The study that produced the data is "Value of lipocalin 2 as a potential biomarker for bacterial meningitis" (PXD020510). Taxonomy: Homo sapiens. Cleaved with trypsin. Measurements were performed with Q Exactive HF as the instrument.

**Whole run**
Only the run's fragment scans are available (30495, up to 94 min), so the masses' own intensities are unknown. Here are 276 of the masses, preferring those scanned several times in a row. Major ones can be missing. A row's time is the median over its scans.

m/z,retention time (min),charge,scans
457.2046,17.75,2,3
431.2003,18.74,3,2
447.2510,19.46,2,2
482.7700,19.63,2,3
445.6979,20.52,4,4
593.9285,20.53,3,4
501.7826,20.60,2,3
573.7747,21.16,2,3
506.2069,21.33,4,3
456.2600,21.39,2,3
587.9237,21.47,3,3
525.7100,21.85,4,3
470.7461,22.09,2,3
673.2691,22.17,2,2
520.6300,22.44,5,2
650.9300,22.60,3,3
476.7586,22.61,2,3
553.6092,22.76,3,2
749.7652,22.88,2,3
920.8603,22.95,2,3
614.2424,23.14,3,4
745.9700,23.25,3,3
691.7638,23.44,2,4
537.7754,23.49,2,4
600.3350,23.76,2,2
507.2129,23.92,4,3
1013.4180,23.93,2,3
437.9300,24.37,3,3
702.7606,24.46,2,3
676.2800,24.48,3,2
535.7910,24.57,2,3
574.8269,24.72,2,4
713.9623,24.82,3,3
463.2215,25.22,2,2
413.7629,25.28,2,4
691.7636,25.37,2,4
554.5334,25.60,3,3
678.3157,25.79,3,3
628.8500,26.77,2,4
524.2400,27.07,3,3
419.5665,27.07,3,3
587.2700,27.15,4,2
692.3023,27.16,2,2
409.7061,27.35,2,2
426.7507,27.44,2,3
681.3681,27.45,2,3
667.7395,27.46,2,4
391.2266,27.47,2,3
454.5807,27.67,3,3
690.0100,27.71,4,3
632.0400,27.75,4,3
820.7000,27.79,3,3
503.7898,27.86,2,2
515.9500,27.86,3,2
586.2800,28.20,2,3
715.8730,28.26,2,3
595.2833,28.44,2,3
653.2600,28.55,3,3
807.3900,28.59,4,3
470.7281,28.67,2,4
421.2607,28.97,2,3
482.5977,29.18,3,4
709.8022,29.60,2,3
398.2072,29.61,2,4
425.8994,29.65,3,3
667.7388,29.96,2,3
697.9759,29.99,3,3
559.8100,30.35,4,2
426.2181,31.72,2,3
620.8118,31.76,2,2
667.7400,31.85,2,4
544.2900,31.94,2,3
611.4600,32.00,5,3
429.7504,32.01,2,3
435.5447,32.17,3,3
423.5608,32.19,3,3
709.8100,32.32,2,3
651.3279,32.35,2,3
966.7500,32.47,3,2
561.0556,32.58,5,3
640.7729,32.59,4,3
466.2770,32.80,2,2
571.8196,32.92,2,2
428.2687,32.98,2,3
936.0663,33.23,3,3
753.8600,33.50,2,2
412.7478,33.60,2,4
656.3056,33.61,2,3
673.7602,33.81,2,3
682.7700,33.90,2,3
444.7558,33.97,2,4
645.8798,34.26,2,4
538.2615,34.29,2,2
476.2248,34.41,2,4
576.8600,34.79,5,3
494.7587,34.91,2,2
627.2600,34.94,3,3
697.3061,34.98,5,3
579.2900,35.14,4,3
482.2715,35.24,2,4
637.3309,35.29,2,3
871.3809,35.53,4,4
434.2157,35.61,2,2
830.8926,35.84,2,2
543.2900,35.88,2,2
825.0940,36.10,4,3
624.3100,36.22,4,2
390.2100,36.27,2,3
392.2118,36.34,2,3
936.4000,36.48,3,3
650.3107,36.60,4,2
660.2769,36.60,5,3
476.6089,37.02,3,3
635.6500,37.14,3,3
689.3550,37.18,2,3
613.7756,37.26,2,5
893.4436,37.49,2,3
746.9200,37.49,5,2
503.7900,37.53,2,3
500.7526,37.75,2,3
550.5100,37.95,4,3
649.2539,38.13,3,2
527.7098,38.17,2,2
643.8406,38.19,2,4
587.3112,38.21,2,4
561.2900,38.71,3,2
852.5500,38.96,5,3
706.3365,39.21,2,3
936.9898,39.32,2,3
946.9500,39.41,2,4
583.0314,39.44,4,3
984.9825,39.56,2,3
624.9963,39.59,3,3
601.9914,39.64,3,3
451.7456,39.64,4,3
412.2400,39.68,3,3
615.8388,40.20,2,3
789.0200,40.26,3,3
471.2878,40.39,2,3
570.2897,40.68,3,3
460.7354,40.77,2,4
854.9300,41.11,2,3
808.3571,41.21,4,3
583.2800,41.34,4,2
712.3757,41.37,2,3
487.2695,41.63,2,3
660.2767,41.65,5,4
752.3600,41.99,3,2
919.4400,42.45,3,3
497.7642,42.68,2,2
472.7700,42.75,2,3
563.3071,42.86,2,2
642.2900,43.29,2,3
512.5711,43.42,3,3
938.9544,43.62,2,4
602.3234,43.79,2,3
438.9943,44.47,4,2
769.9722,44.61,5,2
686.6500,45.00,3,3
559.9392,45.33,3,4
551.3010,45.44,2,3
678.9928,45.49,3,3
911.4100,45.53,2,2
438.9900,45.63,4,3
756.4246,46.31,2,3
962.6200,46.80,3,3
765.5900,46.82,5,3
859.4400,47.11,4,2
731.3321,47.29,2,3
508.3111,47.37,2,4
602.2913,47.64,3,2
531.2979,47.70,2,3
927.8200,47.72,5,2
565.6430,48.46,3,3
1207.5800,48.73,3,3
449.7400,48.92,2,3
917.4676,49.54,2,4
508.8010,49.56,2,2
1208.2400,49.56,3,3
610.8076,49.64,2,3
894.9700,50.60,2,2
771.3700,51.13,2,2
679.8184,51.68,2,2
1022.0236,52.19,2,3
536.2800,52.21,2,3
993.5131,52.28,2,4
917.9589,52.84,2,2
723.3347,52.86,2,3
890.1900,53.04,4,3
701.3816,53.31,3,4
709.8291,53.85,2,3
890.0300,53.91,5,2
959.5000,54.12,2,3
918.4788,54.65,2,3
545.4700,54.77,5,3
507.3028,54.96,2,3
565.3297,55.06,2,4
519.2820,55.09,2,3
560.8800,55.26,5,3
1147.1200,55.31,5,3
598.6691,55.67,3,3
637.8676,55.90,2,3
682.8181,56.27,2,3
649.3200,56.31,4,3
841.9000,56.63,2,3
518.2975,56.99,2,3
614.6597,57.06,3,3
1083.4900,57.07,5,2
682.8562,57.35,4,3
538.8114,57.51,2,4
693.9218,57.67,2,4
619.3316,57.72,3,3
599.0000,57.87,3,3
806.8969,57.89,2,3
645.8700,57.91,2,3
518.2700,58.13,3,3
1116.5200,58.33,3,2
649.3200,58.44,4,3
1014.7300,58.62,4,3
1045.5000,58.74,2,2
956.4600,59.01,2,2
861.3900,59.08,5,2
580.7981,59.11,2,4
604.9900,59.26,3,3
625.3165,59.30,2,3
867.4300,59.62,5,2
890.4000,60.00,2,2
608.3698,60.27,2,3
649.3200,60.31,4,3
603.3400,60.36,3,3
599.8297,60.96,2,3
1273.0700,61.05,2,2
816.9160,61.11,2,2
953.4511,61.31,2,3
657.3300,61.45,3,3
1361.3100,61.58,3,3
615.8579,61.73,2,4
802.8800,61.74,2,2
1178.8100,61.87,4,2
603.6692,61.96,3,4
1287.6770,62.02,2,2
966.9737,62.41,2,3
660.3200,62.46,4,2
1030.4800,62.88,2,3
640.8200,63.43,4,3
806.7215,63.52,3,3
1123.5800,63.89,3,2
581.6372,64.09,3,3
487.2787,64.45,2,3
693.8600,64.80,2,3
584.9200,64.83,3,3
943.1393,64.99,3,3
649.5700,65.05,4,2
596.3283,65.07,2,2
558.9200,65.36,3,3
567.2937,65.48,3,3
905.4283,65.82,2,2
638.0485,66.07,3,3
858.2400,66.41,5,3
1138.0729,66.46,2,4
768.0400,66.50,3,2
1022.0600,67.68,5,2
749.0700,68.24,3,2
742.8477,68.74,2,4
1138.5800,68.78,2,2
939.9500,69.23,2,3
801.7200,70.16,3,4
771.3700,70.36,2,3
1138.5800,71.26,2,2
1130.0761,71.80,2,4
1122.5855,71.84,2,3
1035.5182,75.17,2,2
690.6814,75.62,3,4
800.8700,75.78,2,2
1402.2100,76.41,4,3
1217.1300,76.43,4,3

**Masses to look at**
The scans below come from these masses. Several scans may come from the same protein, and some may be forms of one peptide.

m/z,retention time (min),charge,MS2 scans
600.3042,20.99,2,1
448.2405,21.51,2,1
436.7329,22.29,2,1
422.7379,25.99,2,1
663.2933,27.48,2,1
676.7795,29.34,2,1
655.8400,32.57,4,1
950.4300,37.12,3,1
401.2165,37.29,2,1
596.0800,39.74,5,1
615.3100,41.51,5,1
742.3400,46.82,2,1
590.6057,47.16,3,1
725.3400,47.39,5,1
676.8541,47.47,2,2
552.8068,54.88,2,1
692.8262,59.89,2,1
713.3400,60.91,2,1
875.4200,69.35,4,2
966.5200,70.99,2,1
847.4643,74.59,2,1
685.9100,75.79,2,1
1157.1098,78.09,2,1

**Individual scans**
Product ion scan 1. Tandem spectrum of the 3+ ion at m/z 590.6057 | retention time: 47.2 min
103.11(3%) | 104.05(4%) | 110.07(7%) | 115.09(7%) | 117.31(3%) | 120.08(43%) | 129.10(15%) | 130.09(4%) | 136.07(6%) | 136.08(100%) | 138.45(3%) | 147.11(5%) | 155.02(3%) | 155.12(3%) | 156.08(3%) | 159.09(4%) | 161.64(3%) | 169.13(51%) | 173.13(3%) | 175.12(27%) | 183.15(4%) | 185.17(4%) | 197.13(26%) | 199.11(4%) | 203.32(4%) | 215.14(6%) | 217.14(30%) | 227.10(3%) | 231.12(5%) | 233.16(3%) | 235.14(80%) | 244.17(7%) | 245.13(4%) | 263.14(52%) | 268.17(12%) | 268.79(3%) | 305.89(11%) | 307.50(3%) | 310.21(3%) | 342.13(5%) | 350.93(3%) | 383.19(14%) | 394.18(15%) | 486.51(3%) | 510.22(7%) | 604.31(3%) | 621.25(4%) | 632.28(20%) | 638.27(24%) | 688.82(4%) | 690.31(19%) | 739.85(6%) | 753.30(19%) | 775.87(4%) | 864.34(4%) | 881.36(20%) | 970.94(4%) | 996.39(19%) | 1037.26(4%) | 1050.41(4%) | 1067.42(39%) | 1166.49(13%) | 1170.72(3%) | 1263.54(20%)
Interpretation: YVMLPVADQDQC[+119.0041]IR
Estimated probability: 40%
From: Haptoglobin (HP, P00738), if the peptide is right
Peak identities: 175.12 (y1), 510.22 (y3), 638.27 (y4), 753.30 (y5), 881.36 (y6), 996.39 (y7), 1067.42 (y8), 1166.49 (y9), 1263.54 (y10), 632.28 (y10(2+)), 688.82 (y11(2+)), 263.14 (b2), 394.18 (b3), 604.31 (b5), 621.25 (y4-17), 864.34 (y6-17), 1050.41 (y8-17), 245.13 (b2-18), 235.14 (a2), 169.13 (internal PV-28), 197.13 (internal PV), 231.12 (internal VM), 268.17 (internal PVA), 310.21 (internal LPV), 383.19 (internal PVAD), 104.05 (immonium M), 136.08 (immonium Y)

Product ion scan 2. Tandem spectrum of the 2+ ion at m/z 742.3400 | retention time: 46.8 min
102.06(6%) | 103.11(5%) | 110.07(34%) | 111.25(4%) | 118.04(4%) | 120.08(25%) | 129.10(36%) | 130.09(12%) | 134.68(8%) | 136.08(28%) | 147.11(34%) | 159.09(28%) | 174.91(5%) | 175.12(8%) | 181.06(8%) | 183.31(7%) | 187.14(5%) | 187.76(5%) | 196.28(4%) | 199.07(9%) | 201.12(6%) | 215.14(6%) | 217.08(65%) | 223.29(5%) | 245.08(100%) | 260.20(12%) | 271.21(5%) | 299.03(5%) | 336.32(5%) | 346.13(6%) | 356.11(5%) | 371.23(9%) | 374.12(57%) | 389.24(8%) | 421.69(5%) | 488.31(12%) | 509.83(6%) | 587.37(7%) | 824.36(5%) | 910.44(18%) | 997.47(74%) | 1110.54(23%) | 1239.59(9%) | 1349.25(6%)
Interpretation: DEELSC[+119.0041]TVVELK
Estimated probability: 40%
From: Alpha-1-antichymotrypsin (SERPINA3, P01011), if the peptide is right
Peak identities: 147.11 (y1), 260.20 (y2), 389.24 (y3), 488.31 (y4), 587.37 (y5), 910.44 (y7), 997.47 (y8), 1110.54 (y9), 1239.59 (y10), 245.08 (b2), 374.12 (b3), 129.10 (y1-18), 130.09 (y1-17), 371.23 (y3-18), 356.11 (b3-18), 217.08 (a2), 346.13 (a3), 201.12 (internal LS), 102.06 (immonium E)

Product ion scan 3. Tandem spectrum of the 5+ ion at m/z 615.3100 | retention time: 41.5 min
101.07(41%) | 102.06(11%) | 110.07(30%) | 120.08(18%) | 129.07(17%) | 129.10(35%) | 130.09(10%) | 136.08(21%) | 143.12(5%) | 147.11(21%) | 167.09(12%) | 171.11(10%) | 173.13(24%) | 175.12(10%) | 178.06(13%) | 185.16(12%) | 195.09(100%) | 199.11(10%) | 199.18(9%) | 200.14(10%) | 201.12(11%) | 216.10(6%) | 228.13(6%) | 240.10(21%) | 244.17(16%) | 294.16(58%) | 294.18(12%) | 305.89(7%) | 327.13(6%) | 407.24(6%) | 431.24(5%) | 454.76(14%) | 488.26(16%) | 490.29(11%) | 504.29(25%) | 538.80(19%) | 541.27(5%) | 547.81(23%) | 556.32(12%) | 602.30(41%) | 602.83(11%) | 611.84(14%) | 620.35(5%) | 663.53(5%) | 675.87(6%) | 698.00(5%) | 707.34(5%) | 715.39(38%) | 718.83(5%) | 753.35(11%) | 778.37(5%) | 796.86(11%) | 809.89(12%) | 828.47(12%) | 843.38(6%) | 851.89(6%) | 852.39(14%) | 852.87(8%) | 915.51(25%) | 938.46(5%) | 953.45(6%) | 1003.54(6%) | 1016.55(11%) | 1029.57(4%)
Interpretation: GHVLFRPTVSQQQSCPTCSTSLLNGHFK
Estimated probability: 90%
From: Inter-alpha-trypsin inhibitor heavy chain H1 (ITIH1, P19827)
Peak identities: 147.11 (y1), 294.18 (y2), 431.24 (y3), 488.26 (y4), 602.30 (y5), 715.39 (y6), 828.47 (y7), 915.51 (y8), 1016.55 (y9), 195.09 (b2), 294.16 (b3), 407.24 (b4), 454.76 (b8(2+)), 504.29 (b9(2+)), 547.81 (b10(2+)), 611.84 (b11(2+)), 675.87 (b12(2+)), 129.10 (y1-18), 130.09 (y1-17), 538.80 (b10-18(2+)), 602.83 (b11-18(2+)), 167.09 (a2), 171.11 (internal PT-28), 173.13 (internal TV-28), 199.11 (internal PT), 200.14 (internal LN-28), 201.12 (internal TV), 216.10 (internal SQ), 228.13 (internal LN), 101.07 (immonium Q), 110.07 (immonium H), 120.08 (immonium F)

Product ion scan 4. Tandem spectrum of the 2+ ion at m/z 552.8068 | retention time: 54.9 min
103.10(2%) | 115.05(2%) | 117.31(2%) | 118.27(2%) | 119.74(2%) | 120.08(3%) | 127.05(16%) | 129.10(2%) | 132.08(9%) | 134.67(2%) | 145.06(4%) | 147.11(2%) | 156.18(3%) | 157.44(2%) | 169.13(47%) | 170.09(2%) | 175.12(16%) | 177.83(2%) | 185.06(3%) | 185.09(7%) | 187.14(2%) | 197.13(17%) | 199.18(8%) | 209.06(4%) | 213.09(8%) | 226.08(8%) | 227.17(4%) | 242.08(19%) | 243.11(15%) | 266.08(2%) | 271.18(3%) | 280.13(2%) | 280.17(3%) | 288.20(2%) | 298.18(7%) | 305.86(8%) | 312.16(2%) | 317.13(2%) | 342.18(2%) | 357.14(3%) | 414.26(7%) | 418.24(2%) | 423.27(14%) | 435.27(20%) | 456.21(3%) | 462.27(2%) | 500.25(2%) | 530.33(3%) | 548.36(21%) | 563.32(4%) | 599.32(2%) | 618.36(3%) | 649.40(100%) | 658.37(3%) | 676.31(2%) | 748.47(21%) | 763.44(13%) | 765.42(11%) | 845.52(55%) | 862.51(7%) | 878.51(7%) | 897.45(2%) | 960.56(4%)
Interpretation: GSDPVTIFLR
Estimated probability: 99%
From: V-set and immunoglobulin domain-containing protein 4 (VSIG4, Q9Y279)
Peak identities: 175.12 (y1), 288.20 (y2), 435.27 (y3), 548.36 (y4), 649.40 (y5), 748.47 (y6), 845.52 (y7), 423.27 (y7(2+)), 960.56 (y8), 145.06 (b2), 357.14 (b4), 456.21 (b5), 271.18 (y2-17), 418.24 (y3-17), 414.26 (y7-18(2+)), 127.05 (b2-18), 242.08 (b3-18), 169.13 (internal PV-28), 185.09 (internal DP-28), 197.13 (internal PV), 213.09 (internal DP), 280.17 (internal PVT-18), 298.18 (internal PVT), 312.16 (internal DPV), 120.08 (immonium F)

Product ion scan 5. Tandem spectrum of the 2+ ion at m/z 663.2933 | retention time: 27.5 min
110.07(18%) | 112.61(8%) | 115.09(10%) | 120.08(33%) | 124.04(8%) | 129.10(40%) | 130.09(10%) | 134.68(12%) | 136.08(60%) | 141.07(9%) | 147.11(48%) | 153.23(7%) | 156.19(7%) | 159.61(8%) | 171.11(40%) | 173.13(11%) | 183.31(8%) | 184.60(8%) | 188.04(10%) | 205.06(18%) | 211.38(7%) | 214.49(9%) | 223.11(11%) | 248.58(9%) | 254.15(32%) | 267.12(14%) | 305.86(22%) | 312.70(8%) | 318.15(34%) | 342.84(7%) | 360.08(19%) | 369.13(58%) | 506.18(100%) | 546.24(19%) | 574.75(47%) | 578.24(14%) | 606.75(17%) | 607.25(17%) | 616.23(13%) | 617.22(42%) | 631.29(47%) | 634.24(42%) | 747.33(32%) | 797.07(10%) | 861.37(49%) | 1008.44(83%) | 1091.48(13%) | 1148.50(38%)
Interpretation: LGM[+15.9949]FNIQHC[+119.0041]K
Estimated probability: 40%
From: Alpha-1-antitrypsin (SERPINA1, P01009), if the peptide is right
Peak identities: 147.11 (y1), 369.13 (y2), 506.18 (y3), 634.24 (y4), 747.33 (y5), 861.37 (y6), 1008.44 (y7), 578.24 (y8(2+)), 606.75 (y9(2+)), 171.11 (b2), 318.15 (b3), 129.10 (y1-18), 130.09 (y1-17), 616.23 (y4-18), 617.22 (y4-17), 1091.48 (y8-64), 546.24 (y8-64(2+)), 1148.50 (y9-64), 574.75 (y9-64(2+)), 254.15 (b3-64), 631.29 (p-64(2+)), 205.06 (internal GM[+15.9949]), 360.08 (internal HC[+119.0041]), 110.07 (immonium H), 120.08 (immonium F), 607.25 (y9(2+) 13C)

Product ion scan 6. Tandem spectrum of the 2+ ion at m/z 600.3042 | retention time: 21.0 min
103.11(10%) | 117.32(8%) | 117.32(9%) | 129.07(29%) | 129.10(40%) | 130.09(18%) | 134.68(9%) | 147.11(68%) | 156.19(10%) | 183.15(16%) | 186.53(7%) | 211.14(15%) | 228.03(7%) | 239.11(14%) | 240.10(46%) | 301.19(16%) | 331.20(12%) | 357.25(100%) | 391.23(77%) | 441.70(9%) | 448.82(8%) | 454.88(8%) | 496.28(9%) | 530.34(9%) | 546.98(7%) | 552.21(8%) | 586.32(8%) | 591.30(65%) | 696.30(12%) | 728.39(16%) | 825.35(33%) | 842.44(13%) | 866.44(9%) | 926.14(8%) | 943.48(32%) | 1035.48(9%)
Interpretation: QQTNNQEPIK
Estimated probability: 99%
From: V-set and immunoglobulin domain-containing protein 4 (VSIG4, Q9Y279)
Peak identities: 147.11 (y1), 357.25 (y3), 728.39 (y6), 842.44 (y7), 943.48 (y8), 129.10 (y1-18), 130.09 (y1-17), 239.11 (b2-18), 240.10 (b2-17), 696.30 (b6-18), 825.35 (b7-18), 1035.48 (b9-18), 591.30 (p-18(2+)), 183.15 (internal PI-28), 211.14 (internal PI)

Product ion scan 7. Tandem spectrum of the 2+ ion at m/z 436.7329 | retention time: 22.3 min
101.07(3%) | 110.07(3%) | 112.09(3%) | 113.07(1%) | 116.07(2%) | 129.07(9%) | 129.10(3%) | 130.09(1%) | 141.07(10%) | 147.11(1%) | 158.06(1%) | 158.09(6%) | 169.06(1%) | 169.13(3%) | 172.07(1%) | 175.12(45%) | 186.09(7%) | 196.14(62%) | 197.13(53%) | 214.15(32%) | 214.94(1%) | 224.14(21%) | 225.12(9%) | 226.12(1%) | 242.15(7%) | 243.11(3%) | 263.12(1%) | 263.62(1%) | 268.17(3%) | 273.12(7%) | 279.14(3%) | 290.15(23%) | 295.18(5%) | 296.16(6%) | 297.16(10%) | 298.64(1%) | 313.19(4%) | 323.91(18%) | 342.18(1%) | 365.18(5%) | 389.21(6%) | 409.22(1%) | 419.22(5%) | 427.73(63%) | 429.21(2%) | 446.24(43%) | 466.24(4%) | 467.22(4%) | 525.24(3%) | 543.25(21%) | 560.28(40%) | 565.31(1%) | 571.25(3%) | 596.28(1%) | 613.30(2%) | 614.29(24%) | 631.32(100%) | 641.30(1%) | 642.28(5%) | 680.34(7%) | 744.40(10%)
Interpretation: QLANGVDR
Estimated probability: 99%
From: Complement C3 (C3, P01024)
Peak identities: 175.12 (y1), 290.15 (y2), 389.21 (y3), 446.24 (y4), 560.28 (y5), 631.32 (y6), 744.40 (y7), 242.15 (b2), 313.19 (b3), 158.09 (y1-17), 273.12 (y2-17), 429.21 (y4-17), 543.25 (y5-17), 613.30 (y6-18), 614.29 (y6-17), 224.14 (b2-18), 225.12 (b2-17), 295.18 (b3-18), 296.16 (b3-17), 409.22 (b4-18), 466.24 (b5-18), 467.22 (b5-17), 565.31 (b6-18), 680.34 (b7-18), 101.07 (a1), 214.15 (a2), 427.73 (p-18(2+)), 172.07 (internal NG), 186.09 (internal AN), 243.11 (internal ANG), 342.18 (internal ANGV), 112.09 (immonium R-17)

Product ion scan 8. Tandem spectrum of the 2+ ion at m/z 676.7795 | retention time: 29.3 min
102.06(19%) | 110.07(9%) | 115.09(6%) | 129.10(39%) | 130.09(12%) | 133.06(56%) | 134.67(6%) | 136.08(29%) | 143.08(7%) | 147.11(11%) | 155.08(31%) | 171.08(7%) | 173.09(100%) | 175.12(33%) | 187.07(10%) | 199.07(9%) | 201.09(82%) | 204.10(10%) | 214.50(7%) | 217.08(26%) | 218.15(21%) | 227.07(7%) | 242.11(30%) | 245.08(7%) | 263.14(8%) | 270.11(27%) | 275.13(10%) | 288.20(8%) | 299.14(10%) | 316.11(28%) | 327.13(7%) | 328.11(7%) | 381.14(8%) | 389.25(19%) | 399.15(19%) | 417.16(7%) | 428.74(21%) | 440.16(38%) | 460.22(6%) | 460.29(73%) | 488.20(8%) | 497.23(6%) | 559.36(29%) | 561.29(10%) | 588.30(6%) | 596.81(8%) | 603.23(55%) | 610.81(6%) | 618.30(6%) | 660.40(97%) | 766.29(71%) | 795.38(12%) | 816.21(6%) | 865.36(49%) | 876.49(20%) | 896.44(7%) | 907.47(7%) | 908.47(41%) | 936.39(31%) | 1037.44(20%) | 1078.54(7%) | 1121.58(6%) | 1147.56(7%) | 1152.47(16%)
Interpretation: AEDTAVYYC[+119.0041]AK
Estimated probability: 40%
From: Immunoglobulin heavy variable 3-23 (IGHV3-23, P01764) (or a close relative), if the peptide is right
Peak identities: 147.11 (y1), 218.15 (y2), 440.16 (y3), 603.23 (y4), 766.29 (y5), 865.36 (y6), 936.39 (y7), 1037.44 (y8), 1152.47 (y9), 201.09 (b2), 316.11 (b3), 417.16 (b4), 488.20 (b5), 129.10 (y1-18), 130.09 (y1-17), 399.15 (b4-18), 173.09 (a2), 199.07 (internal DT-18), 217.08 (internal DT), 227.07 (internal ED-18), 245.08 (internal ED), 263.14 (internal VY), 299.14 (internal YY-28), 327.13 (internal YY), 102.06 (immonium E), 136.08 (immonium Y)

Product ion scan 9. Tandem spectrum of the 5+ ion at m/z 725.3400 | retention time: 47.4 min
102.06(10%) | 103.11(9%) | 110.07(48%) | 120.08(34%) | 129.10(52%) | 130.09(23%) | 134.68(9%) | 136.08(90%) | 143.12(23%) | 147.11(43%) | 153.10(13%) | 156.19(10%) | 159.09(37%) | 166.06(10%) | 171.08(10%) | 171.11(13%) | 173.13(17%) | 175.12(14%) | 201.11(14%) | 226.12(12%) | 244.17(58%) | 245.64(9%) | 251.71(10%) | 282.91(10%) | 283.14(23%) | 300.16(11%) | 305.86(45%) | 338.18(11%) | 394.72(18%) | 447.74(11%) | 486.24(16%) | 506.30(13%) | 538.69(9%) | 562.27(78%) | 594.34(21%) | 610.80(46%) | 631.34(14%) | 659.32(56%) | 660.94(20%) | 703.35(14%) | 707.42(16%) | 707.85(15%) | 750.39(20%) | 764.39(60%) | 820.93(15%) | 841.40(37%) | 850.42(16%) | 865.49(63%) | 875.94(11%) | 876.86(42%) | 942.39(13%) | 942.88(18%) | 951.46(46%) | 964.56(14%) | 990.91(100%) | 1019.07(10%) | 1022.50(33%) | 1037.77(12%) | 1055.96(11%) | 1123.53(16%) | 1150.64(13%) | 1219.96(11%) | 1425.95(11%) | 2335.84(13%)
Interpretation: DHSHGPPLPQGPPPLLPMSCSSCQHATFGTNGAQR
Estimated probability: 90%
From: Histidine-rich glycoprotein (HRG, P04196)
Peak identities: 175.12 (y1), 703.35 (y7), 850.42 (y8), 951.46 (y9), 1022.50 (y10), 841.40 (b8), 1123.53 (b11), 562.27 (b11(2+)), 610.80 (b12(2+)), 659.32 (b13(2+)), 707.85 (b14(2+)), 764.39 (b15(2+)), 820.93 (b16(2+)), 283.14 (internal PQG), 110.07 (immonium H), 120.08 (immonium F)

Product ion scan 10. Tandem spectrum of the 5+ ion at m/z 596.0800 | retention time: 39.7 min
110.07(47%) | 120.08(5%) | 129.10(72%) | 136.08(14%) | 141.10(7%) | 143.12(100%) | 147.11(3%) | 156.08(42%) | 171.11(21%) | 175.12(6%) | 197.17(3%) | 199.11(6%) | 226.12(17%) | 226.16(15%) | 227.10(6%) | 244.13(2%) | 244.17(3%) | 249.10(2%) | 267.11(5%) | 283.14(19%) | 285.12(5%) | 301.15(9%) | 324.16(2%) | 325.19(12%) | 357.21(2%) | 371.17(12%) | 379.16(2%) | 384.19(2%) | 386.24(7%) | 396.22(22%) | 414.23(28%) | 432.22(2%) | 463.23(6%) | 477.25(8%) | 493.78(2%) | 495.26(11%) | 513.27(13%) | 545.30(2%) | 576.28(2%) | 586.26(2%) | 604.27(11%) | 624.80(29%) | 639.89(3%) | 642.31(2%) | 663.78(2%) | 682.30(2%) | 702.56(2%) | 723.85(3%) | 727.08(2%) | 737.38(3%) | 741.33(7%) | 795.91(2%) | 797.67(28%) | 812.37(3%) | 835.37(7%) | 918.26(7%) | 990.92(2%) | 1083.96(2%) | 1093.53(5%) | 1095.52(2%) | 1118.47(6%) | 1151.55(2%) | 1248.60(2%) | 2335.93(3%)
Interpretation: AVGDKLPECEADDGCPKPPEIAHGYVEH
Estimated probability: 90%
From: Haptoglobin (HP, P00738)
Peak identities: 156.08 (y1), 285.12 (y2), 384.19 (y3), 604.27 (y5), 741.33 (y6), 371.17 (y6(2+)), 812.37 (y7), 463.23 (y8(2+)), 1151.55 (y10), 576.28 (y10(2+)), 1248.60 (y11), 624.80 (y11(2+)), 737.38 (y13(2+)), 1083.96 (y20(2+)), 171.11 (b2), 267.11 (y2-18), 586.26 (y5-18), 1095.52 (b11-18), 663.78 (b13-17(2+)), 143.12 (a2), 199.11 (internal PE-28), 226.16 (internal PK), 227.10 (internal PE), 244.13 (internal DK), 301.15 (internal GDK), 324.16 (internal PPE), 357.21 (internal DKL), 414.23 (internal GDKL), 110.07 (immonium H), 136.08 (immonium Y)

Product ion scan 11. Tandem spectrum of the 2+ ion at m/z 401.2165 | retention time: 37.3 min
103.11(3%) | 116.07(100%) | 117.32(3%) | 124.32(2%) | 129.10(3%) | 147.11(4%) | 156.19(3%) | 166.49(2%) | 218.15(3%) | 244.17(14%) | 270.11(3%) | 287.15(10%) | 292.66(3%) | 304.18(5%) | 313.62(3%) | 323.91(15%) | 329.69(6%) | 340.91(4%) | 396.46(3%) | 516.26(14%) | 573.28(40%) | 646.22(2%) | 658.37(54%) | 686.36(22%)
Interpretation: FRPDGLP
Estimated probability: 95%
From: Serum amyloid A-4 protein (SAA4, P35542)
Peak identities: 116.07 (y1), 304.18 (b2), 516.26 (b4), 573.28 (b5), 686.36 (b6), 287.15 (b2-17), 658.37 (a6), 270.11 (internal PDG)

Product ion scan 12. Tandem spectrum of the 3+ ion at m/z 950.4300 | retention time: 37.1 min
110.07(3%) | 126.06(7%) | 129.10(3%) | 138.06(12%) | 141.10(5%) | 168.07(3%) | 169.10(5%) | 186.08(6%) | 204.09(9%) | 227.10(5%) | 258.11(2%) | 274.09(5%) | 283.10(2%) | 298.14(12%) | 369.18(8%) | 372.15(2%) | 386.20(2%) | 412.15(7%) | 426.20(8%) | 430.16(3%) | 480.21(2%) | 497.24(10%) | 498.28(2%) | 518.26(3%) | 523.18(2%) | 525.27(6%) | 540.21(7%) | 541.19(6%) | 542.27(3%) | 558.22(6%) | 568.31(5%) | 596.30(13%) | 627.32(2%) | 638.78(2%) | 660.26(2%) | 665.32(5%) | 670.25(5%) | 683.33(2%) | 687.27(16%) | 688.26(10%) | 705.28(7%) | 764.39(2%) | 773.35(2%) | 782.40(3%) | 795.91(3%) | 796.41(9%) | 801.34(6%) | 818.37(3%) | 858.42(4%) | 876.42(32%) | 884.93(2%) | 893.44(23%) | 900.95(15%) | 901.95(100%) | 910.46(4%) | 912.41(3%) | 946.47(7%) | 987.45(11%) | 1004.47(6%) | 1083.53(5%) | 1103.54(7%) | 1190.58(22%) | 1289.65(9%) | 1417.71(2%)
Interpretation: LPECEADDGCPKPPEIAHGYVEHSVR picked at isotope +1
Estimated probability: 60%
From: Haptoglobin (HP, P00738), if the peptide is right
Peak identities: 498.28 (y4), 627.32 (y5), 946.47 (y8), 1083.53 (y9), 542.27 (y9(2+)), 795.91 (y14(2+)), 912.41 (y25(3+)), 110.07 (immonium H), 796.41 (y14(2+) 13C)

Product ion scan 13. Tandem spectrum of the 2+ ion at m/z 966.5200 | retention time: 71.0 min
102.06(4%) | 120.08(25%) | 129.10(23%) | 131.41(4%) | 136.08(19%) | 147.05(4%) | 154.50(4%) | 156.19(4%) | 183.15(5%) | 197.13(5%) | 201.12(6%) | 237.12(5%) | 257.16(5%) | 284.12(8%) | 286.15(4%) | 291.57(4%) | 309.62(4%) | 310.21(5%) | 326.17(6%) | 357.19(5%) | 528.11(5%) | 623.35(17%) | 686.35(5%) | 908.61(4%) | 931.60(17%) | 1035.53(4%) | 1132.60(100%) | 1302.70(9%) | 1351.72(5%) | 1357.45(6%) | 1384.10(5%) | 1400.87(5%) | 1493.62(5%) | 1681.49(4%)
Interpretation: ITEVWGIPSPIDTVFTR picked at isotope +1
Estimated probability: 90%
Peak identities: 623.35 (y5), 1132.60 (y10), 1302.70 (y12), 686.35 (b6), 197.13 (b2-18), 326.17 (b3-18), 201.12 (internal TV), 286.15 (internal VW), 357.19 (internal WGI), 102.06 (immonium E), 120.08 (immonium F)

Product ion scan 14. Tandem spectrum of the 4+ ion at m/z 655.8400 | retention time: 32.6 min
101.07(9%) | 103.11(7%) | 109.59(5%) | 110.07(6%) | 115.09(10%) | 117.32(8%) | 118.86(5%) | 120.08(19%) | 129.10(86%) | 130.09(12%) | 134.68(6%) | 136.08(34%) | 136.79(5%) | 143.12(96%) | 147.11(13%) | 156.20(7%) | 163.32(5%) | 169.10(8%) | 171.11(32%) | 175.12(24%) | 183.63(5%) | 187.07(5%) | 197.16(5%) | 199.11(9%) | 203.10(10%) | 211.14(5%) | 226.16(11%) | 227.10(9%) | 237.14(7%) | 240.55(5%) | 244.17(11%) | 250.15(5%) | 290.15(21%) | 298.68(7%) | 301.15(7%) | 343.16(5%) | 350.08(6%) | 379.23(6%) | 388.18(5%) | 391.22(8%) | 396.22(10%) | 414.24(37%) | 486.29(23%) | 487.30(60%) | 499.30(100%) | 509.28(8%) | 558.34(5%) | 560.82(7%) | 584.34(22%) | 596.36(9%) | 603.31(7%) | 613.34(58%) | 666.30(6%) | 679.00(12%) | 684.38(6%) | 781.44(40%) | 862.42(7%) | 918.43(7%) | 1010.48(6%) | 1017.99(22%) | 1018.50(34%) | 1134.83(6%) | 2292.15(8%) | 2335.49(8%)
Interpretation: AVGDKLPECEAVCGKPKNPANPVQR
Estimated probability: 90%
From: Haptoglobin (HP, P00738) (or a close relative)
Peak identities: 175.12 (y1), 499.30 (y4), 250.15 (y4(2+)), 613.34 (y5), 684.38 (y6), 781.44 (y7), 391.22 (y7(2+)), 560.82 (y10(2+)), 171.11 (b2), 343.16 (b4), 584.34 (b6), 143.12 (a2), 301.15 (internal GDK), 414.24 (internal GDKL), 101.07 (immonium Q)

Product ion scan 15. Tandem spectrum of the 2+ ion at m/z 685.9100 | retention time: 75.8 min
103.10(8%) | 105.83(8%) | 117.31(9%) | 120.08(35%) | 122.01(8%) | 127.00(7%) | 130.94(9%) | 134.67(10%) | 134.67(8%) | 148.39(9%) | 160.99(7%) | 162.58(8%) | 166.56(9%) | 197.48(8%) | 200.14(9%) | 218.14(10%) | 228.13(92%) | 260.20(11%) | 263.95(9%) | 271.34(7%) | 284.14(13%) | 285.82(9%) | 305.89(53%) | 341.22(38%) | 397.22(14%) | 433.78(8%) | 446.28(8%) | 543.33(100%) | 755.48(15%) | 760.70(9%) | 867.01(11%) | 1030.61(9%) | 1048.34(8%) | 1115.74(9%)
Interpretation: INLFQVLPWLK
Estimated probability: 99%
From: Complement factor B (CFB, P00751)
Peak identities: 260.20 (y2), 446.28 (y3), 543.33 (y4), 755.48 (y6), 1030.61 (y8), 228.13 (b2), 341.22 (b3), 200.14 (a2), 284.14 (internal PW), 397.22 (internal LPW), 120.08 (immonium F)

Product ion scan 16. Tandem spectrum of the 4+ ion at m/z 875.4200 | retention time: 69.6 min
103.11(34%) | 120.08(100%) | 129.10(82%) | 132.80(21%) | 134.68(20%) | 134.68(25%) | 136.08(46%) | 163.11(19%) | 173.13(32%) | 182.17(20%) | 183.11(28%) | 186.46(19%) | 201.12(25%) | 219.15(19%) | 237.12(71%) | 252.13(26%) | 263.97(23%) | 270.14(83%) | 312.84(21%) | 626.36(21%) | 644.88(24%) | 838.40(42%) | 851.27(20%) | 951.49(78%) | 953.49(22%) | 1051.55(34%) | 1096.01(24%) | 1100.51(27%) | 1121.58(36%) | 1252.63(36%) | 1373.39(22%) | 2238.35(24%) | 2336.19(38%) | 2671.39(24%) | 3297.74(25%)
Interpretation: ISSIQATTAAGSGHPTSCCSAAEIMAVLFFHTMR picked at isotope +2
Estimated probability: 60%
From: Transketolase (TKT, P29401), if the peptide is right
Peak identities: 838.40 (y6), 951.49 (y7), 1121.58 (y9), 1252.63 (y10), 201.12 (b2), 183.11 (b2-18), 270.14 (b3-18), 173.13 (a2), 120.08 (immonium F)

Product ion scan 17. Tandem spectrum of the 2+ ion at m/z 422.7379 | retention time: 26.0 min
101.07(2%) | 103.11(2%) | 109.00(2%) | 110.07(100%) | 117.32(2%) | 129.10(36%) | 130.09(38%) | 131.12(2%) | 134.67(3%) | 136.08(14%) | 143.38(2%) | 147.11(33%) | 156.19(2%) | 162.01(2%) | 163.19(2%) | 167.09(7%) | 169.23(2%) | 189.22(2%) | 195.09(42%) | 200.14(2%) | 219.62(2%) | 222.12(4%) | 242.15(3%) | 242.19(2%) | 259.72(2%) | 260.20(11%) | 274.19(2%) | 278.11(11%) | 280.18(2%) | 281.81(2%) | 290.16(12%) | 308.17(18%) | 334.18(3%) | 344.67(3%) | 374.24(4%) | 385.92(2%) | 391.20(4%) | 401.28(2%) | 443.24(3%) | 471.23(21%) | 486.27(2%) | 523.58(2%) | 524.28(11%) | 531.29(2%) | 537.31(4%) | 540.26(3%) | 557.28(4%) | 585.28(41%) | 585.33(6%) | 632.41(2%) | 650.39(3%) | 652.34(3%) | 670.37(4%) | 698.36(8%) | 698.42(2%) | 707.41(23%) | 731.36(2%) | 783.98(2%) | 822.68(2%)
Interpretation: HGLYNLK
Estimated probability: 99%
From: Insulin-like growth factor-binding protein 2 (IGFBP2, P18065)
Peak identities: 147.11 (y1), 260.20 (y2), 374.24 (y3), 537.31 (y4), 650.39 (y5), 707.41 (y6), 195.09 (b2), 308.17 (b3), 471.23 (b4), 585.28 (b5), 698.36 (b6), 129.10 (y1-18), 130.09 (y1-17), 242.19 (y2-18), 290.16 (b3-18), 167.09 (a2), 280.18 (a3), 443.24 (a4), 557.28 (a5), 670.37 (a6), 278.11 (internal YN), 334.18 (internal GLY), 391.20 (internal LYN), 110.07 (immonium H), 136.08 (immonium Y)

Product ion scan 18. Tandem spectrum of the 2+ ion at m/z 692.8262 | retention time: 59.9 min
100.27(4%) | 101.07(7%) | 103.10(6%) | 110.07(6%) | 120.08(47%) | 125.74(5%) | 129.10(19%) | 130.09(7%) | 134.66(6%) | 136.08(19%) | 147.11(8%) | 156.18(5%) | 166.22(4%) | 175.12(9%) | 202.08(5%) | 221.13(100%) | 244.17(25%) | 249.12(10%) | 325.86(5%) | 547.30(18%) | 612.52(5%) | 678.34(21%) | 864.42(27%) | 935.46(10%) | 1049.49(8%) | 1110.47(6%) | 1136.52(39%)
Interpretation: TFSNAWMSWVR
Estimated probability: 99%
From: Immunoglobulin heavy variable 3-15 (IGHV3-15, A0A0B4J1V0)
Peak identities: 175.12 (y1), 547.30 (y4), 678.34 (y5), 864.42 (y6), 935.46 (y7), 1049.49 (y8), 1136.52 (y9), 249.12 (b2), 221.13 (a2), 202.08 (internal SN), 120.08 (immonium F)

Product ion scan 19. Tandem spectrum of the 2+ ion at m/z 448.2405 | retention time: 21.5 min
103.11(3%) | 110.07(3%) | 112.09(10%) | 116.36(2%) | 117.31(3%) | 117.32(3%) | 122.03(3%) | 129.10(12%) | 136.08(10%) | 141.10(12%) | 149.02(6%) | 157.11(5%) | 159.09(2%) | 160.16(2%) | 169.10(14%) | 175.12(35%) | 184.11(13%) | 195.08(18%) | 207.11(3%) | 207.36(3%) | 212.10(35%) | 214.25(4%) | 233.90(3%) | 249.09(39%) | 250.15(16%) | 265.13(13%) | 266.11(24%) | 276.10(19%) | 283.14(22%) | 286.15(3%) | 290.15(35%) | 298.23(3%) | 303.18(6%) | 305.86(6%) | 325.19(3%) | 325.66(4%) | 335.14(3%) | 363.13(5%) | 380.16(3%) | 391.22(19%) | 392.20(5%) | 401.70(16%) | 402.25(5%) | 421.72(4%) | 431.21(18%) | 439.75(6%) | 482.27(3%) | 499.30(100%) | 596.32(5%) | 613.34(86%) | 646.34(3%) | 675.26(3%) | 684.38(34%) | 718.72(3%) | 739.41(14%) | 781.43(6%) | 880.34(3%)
Relative to scan 14, the neutral mass is about 1724.86 Da lighter. The peaks in common include that scan's y1, y4, y4(2+), y5, y6, y7 and y7(2+).
Interpretation: NPANPVQR
Estimated probability: 99%
From: Haptoglobin (HP, P00738) (or a close relative)
Peak identities: 175.12 (y1), 303.18 (y2), 402.25 (y3), 499.30 (y4), 250.15 (y4(2+)), 613.34 (y5), 684.38 (y6), 781.43 (y7), 391.22 (y7(2+)), 212.10 (b2), 283.14 (b3), 157.11 (y1-18), 286.15 (y2-17), 482.27 (y4-17), 596.32 (y5-17), 195.08 (b2-17), 265.13 (b3-18), 266.11 (b3-17), 380.16 (b4-17), 184.11 (a2), 141.10 (internal PA-28), 169.10 (internal PA), 325.19 (internal PVQ), 112.09 (immonium R-17)

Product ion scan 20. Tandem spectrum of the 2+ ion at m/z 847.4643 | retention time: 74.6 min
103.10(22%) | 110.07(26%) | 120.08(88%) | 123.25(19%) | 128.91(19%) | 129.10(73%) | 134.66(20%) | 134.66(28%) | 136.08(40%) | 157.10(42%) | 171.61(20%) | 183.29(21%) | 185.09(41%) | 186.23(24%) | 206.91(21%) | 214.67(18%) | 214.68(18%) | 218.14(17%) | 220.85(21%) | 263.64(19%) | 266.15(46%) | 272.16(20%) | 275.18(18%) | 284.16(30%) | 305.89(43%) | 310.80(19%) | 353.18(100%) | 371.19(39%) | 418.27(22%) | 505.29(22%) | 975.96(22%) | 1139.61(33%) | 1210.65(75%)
Interpretation: SPVSIATAFAMLSLGTK
Estimated probability: 90%
From: Alpha-1-antitrypsin (SERPINA1, P01009)
Peak identities: 418.27 (y4), 505.29 (y5), 1139.61 (y11), 1210.65 (y12), 185.09 (b2), 284.16 (b3), 371.19 (b4), 129.10 (y1-18), 266.15 (b3-18), 353.18 (b4-18), 157.10 (a2), 272.16 (internal SIA), 120.08 (immonium F)

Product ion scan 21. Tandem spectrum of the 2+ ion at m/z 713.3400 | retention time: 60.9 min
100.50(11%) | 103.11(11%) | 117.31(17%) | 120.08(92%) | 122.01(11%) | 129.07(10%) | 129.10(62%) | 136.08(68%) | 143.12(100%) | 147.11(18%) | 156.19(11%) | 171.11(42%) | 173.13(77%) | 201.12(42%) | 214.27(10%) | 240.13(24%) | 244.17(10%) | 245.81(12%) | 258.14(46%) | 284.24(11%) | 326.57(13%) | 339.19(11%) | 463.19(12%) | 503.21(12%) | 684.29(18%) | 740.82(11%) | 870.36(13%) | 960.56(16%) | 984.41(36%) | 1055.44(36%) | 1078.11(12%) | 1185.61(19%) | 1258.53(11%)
Interpretation: GISLANWMC[+119.0041]LAK
Estimated probability: 35%
From: Lysozyme C (LYZ, P61626), if the peptide is right
Peak identities: 147.11 (y1), 684.29 (y5), 870.36 (y6), 984.41 (y7), 1055.44 (y8), 171.11 (b2), 258.14 (b3), 129.10 (y1-18), 201.12 (y2-17), 240.13 (b3-18), 143.12 (a2), 503.21 (internal ANWM)

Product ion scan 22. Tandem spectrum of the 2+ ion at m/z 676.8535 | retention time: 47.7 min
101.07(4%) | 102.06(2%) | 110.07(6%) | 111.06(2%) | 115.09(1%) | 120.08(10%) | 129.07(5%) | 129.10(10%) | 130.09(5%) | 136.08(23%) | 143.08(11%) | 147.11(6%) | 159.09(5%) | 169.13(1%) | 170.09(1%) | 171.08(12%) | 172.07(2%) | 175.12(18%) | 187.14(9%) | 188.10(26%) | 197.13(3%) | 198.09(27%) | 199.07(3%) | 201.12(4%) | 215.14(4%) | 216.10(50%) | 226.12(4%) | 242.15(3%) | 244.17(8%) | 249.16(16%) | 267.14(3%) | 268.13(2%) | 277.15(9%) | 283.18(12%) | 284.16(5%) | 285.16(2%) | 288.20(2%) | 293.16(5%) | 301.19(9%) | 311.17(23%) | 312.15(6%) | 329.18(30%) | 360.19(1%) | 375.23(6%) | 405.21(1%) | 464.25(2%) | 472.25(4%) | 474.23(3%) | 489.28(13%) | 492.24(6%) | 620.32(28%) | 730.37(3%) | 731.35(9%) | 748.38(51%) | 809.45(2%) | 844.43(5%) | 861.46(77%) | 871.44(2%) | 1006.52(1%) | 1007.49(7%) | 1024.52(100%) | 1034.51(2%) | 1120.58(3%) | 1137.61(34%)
Interpretation: NTLYLQMNSLR
Estimated probability: 99%
From: Immunoglobulin heavy variable 3-23 (IGHV3-23, P01764) (or a close relative)
Peak identities: 175.12 (y1), 288.20 (y2), 375.23 (y3), 489.28 (y4), 620.32 (y5), 748.38 (y6), 861.46 (y7), 1024.52 (y8), 1137.61 (y9), 216.10 (b2), 329.18 (b3), 492.24 (b4), 472.25 (y4-17), 730.37 (y6-18), 731.35 (y6-17), 844.43 (y7-17), 1006.52 (y8-18), 1007.49 (y8-17), 1120.58 (y9-17), 198.09 (b2-18), 199.07 (b2-17), 311.17 (b3-18), 312.15 (b3-17), 474.23 (b4-18), 188.10 (a2), 301.19 (a3), 464.25 (a4), 187.14 (internal TL-28), 197.13 (internal TL-18), 201.12 (internal SL), 215.14 (internal TL), 242.15 (internal LQ), 249.16 (internal LY-28), 277.15 (internal LY), 405.21 (internal YLQ), 101.07 (immonium Q), 136.08 (immonium Y)

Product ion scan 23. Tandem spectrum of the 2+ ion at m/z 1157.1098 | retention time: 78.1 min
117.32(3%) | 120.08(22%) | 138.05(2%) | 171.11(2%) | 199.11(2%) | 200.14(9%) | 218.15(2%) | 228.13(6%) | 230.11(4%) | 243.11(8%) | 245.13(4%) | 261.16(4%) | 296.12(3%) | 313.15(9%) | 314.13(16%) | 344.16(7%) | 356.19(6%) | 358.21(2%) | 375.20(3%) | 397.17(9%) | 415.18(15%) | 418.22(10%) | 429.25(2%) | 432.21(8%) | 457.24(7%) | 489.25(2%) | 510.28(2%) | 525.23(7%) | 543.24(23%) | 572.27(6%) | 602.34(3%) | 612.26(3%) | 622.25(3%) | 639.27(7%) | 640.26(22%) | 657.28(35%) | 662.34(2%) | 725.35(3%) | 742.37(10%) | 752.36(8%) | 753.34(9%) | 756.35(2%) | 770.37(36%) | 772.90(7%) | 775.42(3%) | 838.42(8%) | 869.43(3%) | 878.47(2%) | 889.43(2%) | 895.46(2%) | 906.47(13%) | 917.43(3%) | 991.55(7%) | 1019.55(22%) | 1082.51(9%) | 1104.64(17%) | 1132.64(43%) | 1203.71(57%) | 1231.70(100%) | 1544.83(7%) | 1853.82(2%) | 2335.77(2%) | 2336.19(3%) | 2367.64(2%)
Interpretation: FNRPFLMIIVPTDTQNIFF
Estimated probability: 99%
From: Alpha-1-antichymotrypsin (SERPINA3, P01011)
Peak identities: 313.15 (y2), 1082.51 (y9), 418.22 (b3), 662.34 (b5), 775.42 (b6), 906.47 (b7), 1019.55 (b8), 1132.64 (b9), 1231.70 (b10), 1544.83 (b13), 752.36 (y6-17), 889.43 (b7-17), 878.47 (b15-18(2+)), 991.55 (a8), 1104.64 (a9), 1203.71 (a10), 296.12 (internal PTD-18), 314.13 (internal PTD), 344.16 (internal TQN), 356.19 (internal QNI), 358.21 (internal PFL), 375.20 (internal NIF), 415.18 (internal PTDT), 457.24 (internal TQNI), 489.25 (internal PFLM), 543.24 (internal PTDTQ), 602.34 (internal PFLMI), 657.28 (internal PTDTQN), 120.08 (immonium F)

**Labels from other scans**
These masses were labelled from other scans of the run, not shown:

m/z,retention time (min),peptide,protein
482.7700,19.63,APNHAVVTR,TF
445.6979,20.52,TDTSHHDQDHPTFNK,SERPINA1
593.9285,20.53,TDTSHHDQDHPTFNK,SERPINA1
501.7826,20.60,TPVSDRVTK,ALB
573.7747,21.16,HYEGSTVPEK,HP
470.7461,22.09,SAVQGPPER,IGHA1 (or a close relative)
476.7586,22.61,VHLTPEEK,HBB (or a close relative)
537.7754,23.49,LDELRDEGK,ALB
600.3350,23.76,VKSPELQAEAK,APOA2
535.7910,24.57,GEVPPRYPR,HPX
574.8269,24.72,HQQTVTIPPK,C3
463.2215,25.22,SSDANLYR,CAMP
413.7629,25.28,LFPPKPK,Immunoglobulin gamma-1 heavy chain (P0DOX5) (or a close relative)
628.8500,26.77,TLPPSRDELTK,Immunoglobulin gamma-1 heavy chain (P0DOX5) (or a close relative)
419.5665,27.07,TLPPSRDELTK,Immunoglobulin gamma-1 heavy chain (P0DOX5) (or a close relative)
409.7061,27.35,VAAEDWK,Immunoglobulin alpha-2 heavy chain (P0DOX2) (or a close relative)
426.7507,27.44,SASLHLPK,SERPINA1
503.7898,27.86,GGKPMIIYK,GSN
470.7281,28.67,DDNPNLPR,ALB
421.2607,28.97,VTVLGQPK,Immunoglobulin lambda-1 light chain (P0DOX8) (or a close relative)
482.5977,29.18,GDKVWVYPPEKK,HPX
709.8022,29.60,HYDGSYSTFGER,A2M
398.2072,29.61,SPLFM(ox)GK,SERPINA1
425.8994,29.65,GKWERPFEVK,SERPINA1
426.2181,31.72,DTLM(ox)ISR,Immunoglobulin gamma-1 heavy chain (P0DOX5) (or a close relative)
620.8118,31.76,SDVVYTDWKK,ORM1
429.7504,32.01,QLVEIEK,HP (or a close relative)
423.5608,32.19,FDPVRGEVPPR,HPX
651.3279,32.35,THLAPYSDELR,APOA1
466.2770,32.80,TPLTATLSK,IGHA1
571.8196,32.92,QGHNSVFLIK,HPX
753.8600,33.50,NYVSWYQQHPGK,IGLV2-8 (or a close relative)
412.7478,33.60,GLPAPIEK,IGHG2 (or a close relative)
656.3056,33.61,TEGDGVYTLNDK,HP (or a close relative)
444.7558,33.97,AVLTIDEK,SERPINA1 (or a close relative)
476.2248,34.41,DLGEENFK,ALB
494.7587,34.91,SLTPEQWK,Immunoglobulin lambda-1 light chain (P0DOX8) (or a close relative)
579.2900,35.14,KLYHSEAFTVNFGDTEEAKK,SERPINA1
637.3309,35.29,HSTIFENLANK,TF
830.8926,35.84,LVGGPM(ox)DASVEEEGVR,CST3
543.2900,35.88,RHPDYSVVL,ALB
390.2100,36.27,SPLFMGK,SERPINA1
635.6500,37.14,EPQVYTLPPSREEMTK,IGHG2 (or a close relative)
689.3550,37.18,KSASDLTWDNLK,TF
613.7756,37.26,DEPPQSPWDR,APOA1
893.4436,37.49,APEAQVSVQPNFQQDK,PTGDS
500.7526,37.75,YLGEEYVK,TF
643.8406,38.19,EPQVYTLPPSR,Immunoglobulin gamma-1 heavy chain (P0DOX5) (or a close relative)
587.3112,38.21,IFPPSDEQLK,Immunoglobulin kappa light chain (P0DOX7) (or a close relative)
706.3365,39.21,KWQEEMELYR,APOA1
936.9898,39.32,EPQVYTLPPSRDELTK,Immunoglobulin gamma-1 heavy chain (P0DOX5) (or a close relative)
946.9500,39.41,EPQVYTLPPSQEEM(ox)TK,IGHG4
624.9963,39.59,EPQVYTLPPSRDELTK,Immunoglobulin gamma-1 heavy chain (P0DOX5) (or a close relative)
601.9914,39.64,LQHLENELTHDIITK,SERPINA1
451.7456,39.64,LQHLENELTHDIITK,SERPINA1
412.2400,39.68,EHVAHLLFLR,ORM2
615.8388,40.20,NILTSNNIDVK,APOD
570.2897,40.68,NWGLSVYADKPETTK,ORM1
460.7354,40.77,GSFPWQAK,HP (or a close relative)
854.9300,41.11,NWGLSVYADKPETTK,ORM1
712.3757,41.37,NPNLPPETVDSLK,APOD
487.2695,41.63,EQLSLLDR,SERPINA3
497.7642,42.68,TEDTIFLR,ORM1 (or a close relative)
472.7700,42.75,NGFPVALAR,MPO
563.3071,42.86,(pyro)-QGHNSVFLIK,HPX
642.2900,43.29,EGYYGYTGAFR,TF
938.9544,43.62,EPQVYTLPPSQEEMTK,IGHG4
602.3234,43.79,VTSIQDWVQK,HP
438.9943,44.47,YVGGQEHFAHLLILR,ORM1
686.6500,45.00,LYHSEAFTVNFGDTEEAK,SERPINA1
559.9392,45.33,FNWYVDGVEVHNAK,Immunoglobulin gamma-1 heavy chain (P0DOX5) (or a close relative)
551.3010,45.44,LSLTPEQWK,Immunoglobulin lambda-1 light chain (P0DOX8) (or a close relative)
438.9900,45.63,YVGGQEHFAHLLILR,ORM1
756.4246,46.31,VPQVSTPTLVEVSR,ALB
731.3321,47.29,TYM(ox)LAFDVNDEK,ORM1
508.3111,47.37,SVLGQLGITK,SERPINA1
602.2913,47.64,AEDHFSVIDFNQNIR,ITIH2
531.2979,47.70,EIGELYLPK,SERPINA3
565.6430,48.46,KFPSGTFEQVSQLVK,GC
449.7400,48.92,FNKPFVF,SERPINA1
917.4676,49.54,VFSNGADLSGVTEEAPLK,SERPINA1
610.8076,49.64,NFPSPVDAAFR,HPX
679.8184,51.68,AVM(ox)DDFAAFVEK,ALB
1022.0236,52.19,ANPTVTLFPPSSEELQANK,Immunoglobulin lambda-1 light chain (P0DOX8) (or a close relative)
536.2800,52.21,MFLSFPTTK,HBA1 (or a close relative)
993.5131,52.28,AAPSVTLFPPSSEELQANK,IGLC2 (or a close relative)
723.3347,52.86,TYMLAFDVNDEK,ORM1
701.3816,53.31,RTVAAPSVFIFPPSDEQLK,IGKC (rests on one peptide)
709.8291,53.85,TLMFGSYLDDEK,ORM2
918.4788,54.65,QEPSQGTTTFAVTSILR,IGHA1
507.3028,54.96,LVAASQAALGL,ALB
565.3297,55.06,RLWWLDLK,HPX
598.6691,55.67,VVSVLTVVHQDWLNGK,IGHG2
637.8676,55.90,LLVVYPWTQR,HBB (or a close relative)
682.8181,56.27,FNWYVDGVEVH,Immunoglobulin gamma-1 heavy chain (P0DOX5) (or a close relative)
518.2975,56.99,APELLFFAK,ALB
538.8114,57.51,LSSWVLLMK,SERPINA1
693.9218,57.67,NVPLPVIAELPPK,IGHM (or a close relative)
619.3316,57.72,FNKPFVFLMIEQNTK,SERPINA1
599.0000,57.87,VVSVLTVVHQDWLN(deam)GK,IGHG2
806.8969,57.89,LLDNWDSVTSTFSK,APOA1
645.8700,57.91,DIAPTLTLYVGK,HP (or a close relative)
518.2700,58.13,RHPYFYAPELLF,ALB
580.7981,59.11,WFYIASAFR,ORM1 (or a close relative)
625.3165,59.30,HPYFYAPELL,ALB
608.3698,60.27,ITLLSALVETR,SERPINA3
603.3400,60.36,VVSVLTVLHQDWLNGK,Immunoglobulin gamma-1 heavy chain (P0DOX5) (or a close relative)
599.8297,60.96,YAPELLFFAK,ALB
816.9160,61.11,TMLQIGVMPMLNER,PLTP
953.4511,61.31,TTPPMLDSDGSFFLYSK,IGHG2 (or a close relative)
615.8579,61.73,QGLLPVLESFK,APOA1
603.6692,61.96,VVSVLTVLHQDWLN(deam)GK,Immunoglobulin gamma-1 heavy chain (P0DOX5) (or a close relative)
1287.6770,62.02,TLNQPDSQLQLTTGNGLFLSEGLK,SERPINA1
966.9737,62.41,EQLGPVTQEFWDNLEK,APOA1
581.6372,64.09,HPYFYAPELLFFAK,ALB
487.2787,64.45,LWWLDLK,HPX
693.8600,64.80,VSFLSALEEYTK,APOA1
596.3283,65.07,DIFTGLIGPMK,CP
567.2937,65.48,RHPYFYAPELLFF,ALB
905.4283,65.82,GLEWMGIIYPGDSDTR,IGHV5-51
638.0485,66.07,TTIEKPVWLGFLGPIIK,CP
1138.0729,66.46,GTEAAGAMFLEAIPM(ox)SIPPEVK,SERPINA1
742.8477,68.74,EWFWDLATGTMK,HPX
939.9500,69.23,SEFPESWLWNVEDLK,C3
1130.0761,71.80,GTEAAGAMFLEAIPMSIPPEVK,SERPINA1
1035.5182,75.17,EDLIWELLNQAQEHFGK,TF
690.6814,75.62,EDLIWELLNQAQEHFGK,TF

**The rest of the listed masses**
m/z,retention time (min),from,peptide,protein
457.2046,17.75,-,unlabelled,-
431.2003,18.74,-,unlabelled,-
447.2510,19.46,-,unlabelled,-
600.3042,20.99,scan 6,QQTNNQEPIK,VSIG4
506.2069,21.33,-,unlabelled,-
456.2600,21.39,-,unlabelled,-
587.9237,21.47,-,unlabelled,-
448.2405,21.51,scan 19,NPANPVQR,HP (or a close relative)
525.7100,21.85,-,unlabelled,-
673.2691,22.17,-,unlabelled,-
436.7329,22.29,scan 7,QLANGVDR,C3
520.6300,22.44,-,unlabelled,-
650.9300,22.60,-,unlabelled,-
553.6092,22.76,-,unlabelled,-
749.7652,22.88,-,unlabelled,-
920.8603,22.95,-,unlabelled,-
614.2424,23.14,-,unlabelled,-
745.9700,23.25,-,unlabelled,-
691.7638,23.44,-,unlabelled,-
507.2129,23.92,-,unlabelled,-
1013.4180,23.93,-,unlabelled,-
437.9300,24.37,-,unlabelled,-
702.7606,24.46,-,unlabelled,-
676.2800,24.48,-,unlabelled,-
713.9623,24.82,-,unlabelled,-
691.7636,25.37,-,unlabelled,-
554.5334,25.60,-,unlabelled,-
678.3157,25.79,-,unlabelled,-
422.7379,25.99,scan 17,HGLYNLK,IGFBP2
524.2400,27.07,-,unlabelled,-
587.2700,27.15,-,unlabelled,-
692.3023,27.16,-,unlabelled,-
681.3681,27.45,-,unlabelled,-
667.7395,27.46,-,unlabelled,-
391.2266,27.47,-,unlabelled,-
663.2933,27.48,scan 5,LGM[+15.9949]FNIQHC[+119.0041]K (only a guess),"SERPINA1, if the peptide is right"
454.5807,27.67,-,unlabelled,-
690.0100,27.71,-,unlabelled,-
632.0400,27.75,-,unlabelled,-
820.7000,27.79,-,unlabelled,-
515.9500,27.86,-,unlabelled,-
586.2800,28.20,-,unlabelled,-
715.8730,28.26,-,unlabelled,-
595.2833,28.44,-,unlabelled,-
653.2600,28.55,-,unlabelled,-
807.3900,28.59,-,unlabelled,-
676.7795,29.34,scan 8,AEDTAVYYC[+119.0041]AK (only a guess),"IGHV3-23 (or a close relative), if the peptide is right"
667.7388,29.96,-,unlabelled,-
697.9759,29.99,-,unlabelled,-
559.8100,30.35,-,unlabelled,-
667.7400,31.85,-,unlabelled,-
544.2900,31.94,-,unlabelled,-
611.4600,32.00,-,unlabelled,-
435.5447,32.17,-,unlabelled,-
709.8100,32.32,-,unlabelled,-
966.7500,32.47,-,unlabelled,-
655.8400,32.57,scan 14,AVGDKLPECEAVCGKPKNPANPVQR,HP (or a close relative)
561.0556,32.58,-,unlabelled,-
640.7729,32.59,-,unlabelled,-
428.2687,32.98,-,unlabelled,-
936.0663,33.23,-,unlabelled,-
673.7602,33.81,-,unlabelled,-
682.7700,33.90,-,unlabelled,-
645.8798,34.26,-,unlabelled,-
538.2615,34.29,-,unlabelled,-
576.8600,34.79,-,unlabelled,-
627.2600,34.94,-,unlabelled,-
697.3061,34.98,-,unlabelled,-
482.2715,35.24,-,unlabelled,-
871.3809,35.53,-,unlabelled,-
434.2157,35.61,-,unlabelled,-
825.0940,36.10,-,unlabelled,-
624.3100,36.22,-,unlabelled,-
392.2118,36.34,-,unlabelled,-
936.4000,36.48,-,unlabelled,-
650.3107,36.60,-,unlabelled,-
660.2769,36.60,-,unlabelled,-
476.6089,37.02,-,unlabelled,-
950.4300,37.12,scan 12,LPECEADDGCPKPPEIAHGYVEHSVR picked at isotope +1 (uncertain),"HP, if the peptide is right"
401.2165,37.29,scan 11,FRPDGLP,SAA4
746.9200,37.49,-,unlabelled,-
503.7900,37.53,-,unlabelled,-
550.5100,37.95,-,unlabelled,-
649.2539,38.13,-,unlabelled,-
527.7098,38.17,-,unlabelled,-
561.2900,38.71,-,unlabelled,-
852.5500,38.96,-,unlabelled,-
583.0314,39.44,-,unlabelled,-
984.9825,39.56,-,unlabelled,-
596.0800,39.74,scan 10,AVGDKLPECEADDGCPKPPEIAHGYVEH,HP
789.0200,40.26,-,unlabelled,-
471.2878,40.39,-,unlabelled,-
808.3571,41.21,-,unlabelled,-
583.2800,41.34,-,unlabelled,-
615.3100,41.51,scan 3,GHVLFRPTVSQQQSCPTCSTSLLNGHFK,ITIH1
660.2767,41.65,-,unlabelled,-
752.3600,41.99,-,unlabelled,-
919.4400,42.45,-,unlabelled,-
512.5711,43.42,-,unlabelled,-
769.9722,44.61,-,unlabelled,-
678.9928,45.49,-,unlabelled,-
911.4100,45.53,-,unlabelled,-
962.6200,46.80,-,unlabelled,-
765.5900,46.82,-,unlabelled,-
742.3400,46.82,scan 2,DEELSC[+119.0041]TVVELK (only a guess),"SERPINA3, if the peptide is right"
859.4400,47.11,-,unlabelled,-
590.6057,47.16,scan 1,YVMLPVADQDQC[+119.0041]IR (only a guess),"HP, if the peptide is right"
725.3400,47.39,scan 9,DHSHGPPLPQGPPPLLPMSCSSCQHATFGTNGAQR,HRG
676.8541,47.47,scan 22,NTLYLQMNSLR,IGHV3-23 (or a close relative)
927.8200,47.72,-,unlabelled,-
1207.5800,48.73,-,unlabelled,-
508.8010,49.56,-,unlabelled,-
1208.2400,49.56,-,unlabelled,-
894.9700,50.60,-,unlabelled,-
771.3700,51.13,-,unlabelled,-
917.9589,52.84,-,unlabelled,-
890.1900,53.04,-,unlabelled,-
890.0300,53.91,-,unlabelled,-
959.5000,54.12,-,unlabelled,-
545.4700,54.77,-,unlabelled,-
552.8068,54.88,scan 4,GSDPVTIFLR,VSIG4
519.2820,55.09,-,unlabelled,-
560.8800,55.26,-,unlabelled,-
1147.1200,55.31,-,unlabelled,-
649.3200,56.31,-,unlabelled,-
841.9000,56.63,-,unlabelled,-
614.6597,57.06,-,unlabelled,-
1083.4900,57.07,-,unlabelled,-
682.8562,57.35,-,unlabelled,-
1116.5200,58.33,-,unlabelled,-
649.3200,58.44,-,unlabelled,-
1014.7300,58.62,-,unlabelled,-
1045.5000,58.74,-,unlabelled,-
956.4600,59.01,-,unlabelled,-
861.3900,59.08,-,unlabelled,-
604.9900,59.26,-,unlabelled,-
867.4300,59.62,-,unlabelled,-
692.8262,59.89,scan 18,TFSNAWMSWVR,IGHV3-15
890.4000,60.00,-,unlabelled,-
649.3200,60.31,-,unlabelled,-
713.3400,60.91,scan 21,GISLANWMC[+119.0041]LAK (only a guess),"LYZ, if the peptide is right"
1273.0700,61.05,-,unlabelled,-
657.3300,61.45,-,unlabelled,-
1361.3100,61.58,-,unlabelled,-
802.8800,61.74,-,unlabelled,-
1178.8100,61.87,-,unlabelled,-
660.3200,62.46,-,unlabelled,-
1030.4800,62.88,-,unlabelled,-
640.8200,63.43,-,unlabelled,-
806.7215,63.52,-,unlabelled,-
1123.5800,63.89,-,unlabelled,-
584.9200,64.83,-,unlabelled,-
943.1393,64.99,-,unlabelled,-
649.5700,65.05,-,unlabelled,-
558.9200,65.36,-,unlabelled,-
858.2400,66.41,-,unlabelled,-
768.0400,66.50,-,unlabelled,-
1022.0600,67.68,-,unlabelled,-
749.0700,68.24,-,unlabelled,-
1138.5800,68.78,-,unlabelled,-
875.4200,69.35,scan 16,ISSIQATTAAGSGHPTSCCSAAEIMAVLFFHTMR picked at isotope +2 (uncertain),"TKT, if the peptide is right"
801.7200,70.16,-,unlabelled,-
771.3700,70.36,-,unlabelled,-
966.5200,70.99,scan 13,ITEVWGIPSPIDTVFTR picked at isotope +1,-
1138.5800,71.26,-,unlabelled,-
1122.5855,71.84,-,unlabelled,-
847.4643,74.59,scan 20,SPVSIATAFAMLSLGTK,SERPINA1
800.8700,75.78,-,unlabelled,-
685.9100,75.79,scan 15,INLFQVLPWLK,CFB
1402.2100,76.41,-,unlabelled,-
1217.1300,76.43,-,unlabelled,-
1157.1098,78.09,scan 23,FNRPFLMIIVPTDTQNIFF,SERPINA3

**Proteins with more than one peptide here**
- Scans 4 and 6: 2 peptides of V-set and immunoglobulin domain-containing protein 4 (VSIG4, Q9Y279). These scans cover residues 61-70 and 180-189 of its 399 residues.
- Scans 10, 14 and 19: 3 peptides of Haptoglobin (HP, P00738). These scans cover residues 78-105 and 137-161 of its 406 residues. 2 of the peptides could also come from a close relative. Scans 1 and 12 may belong here too.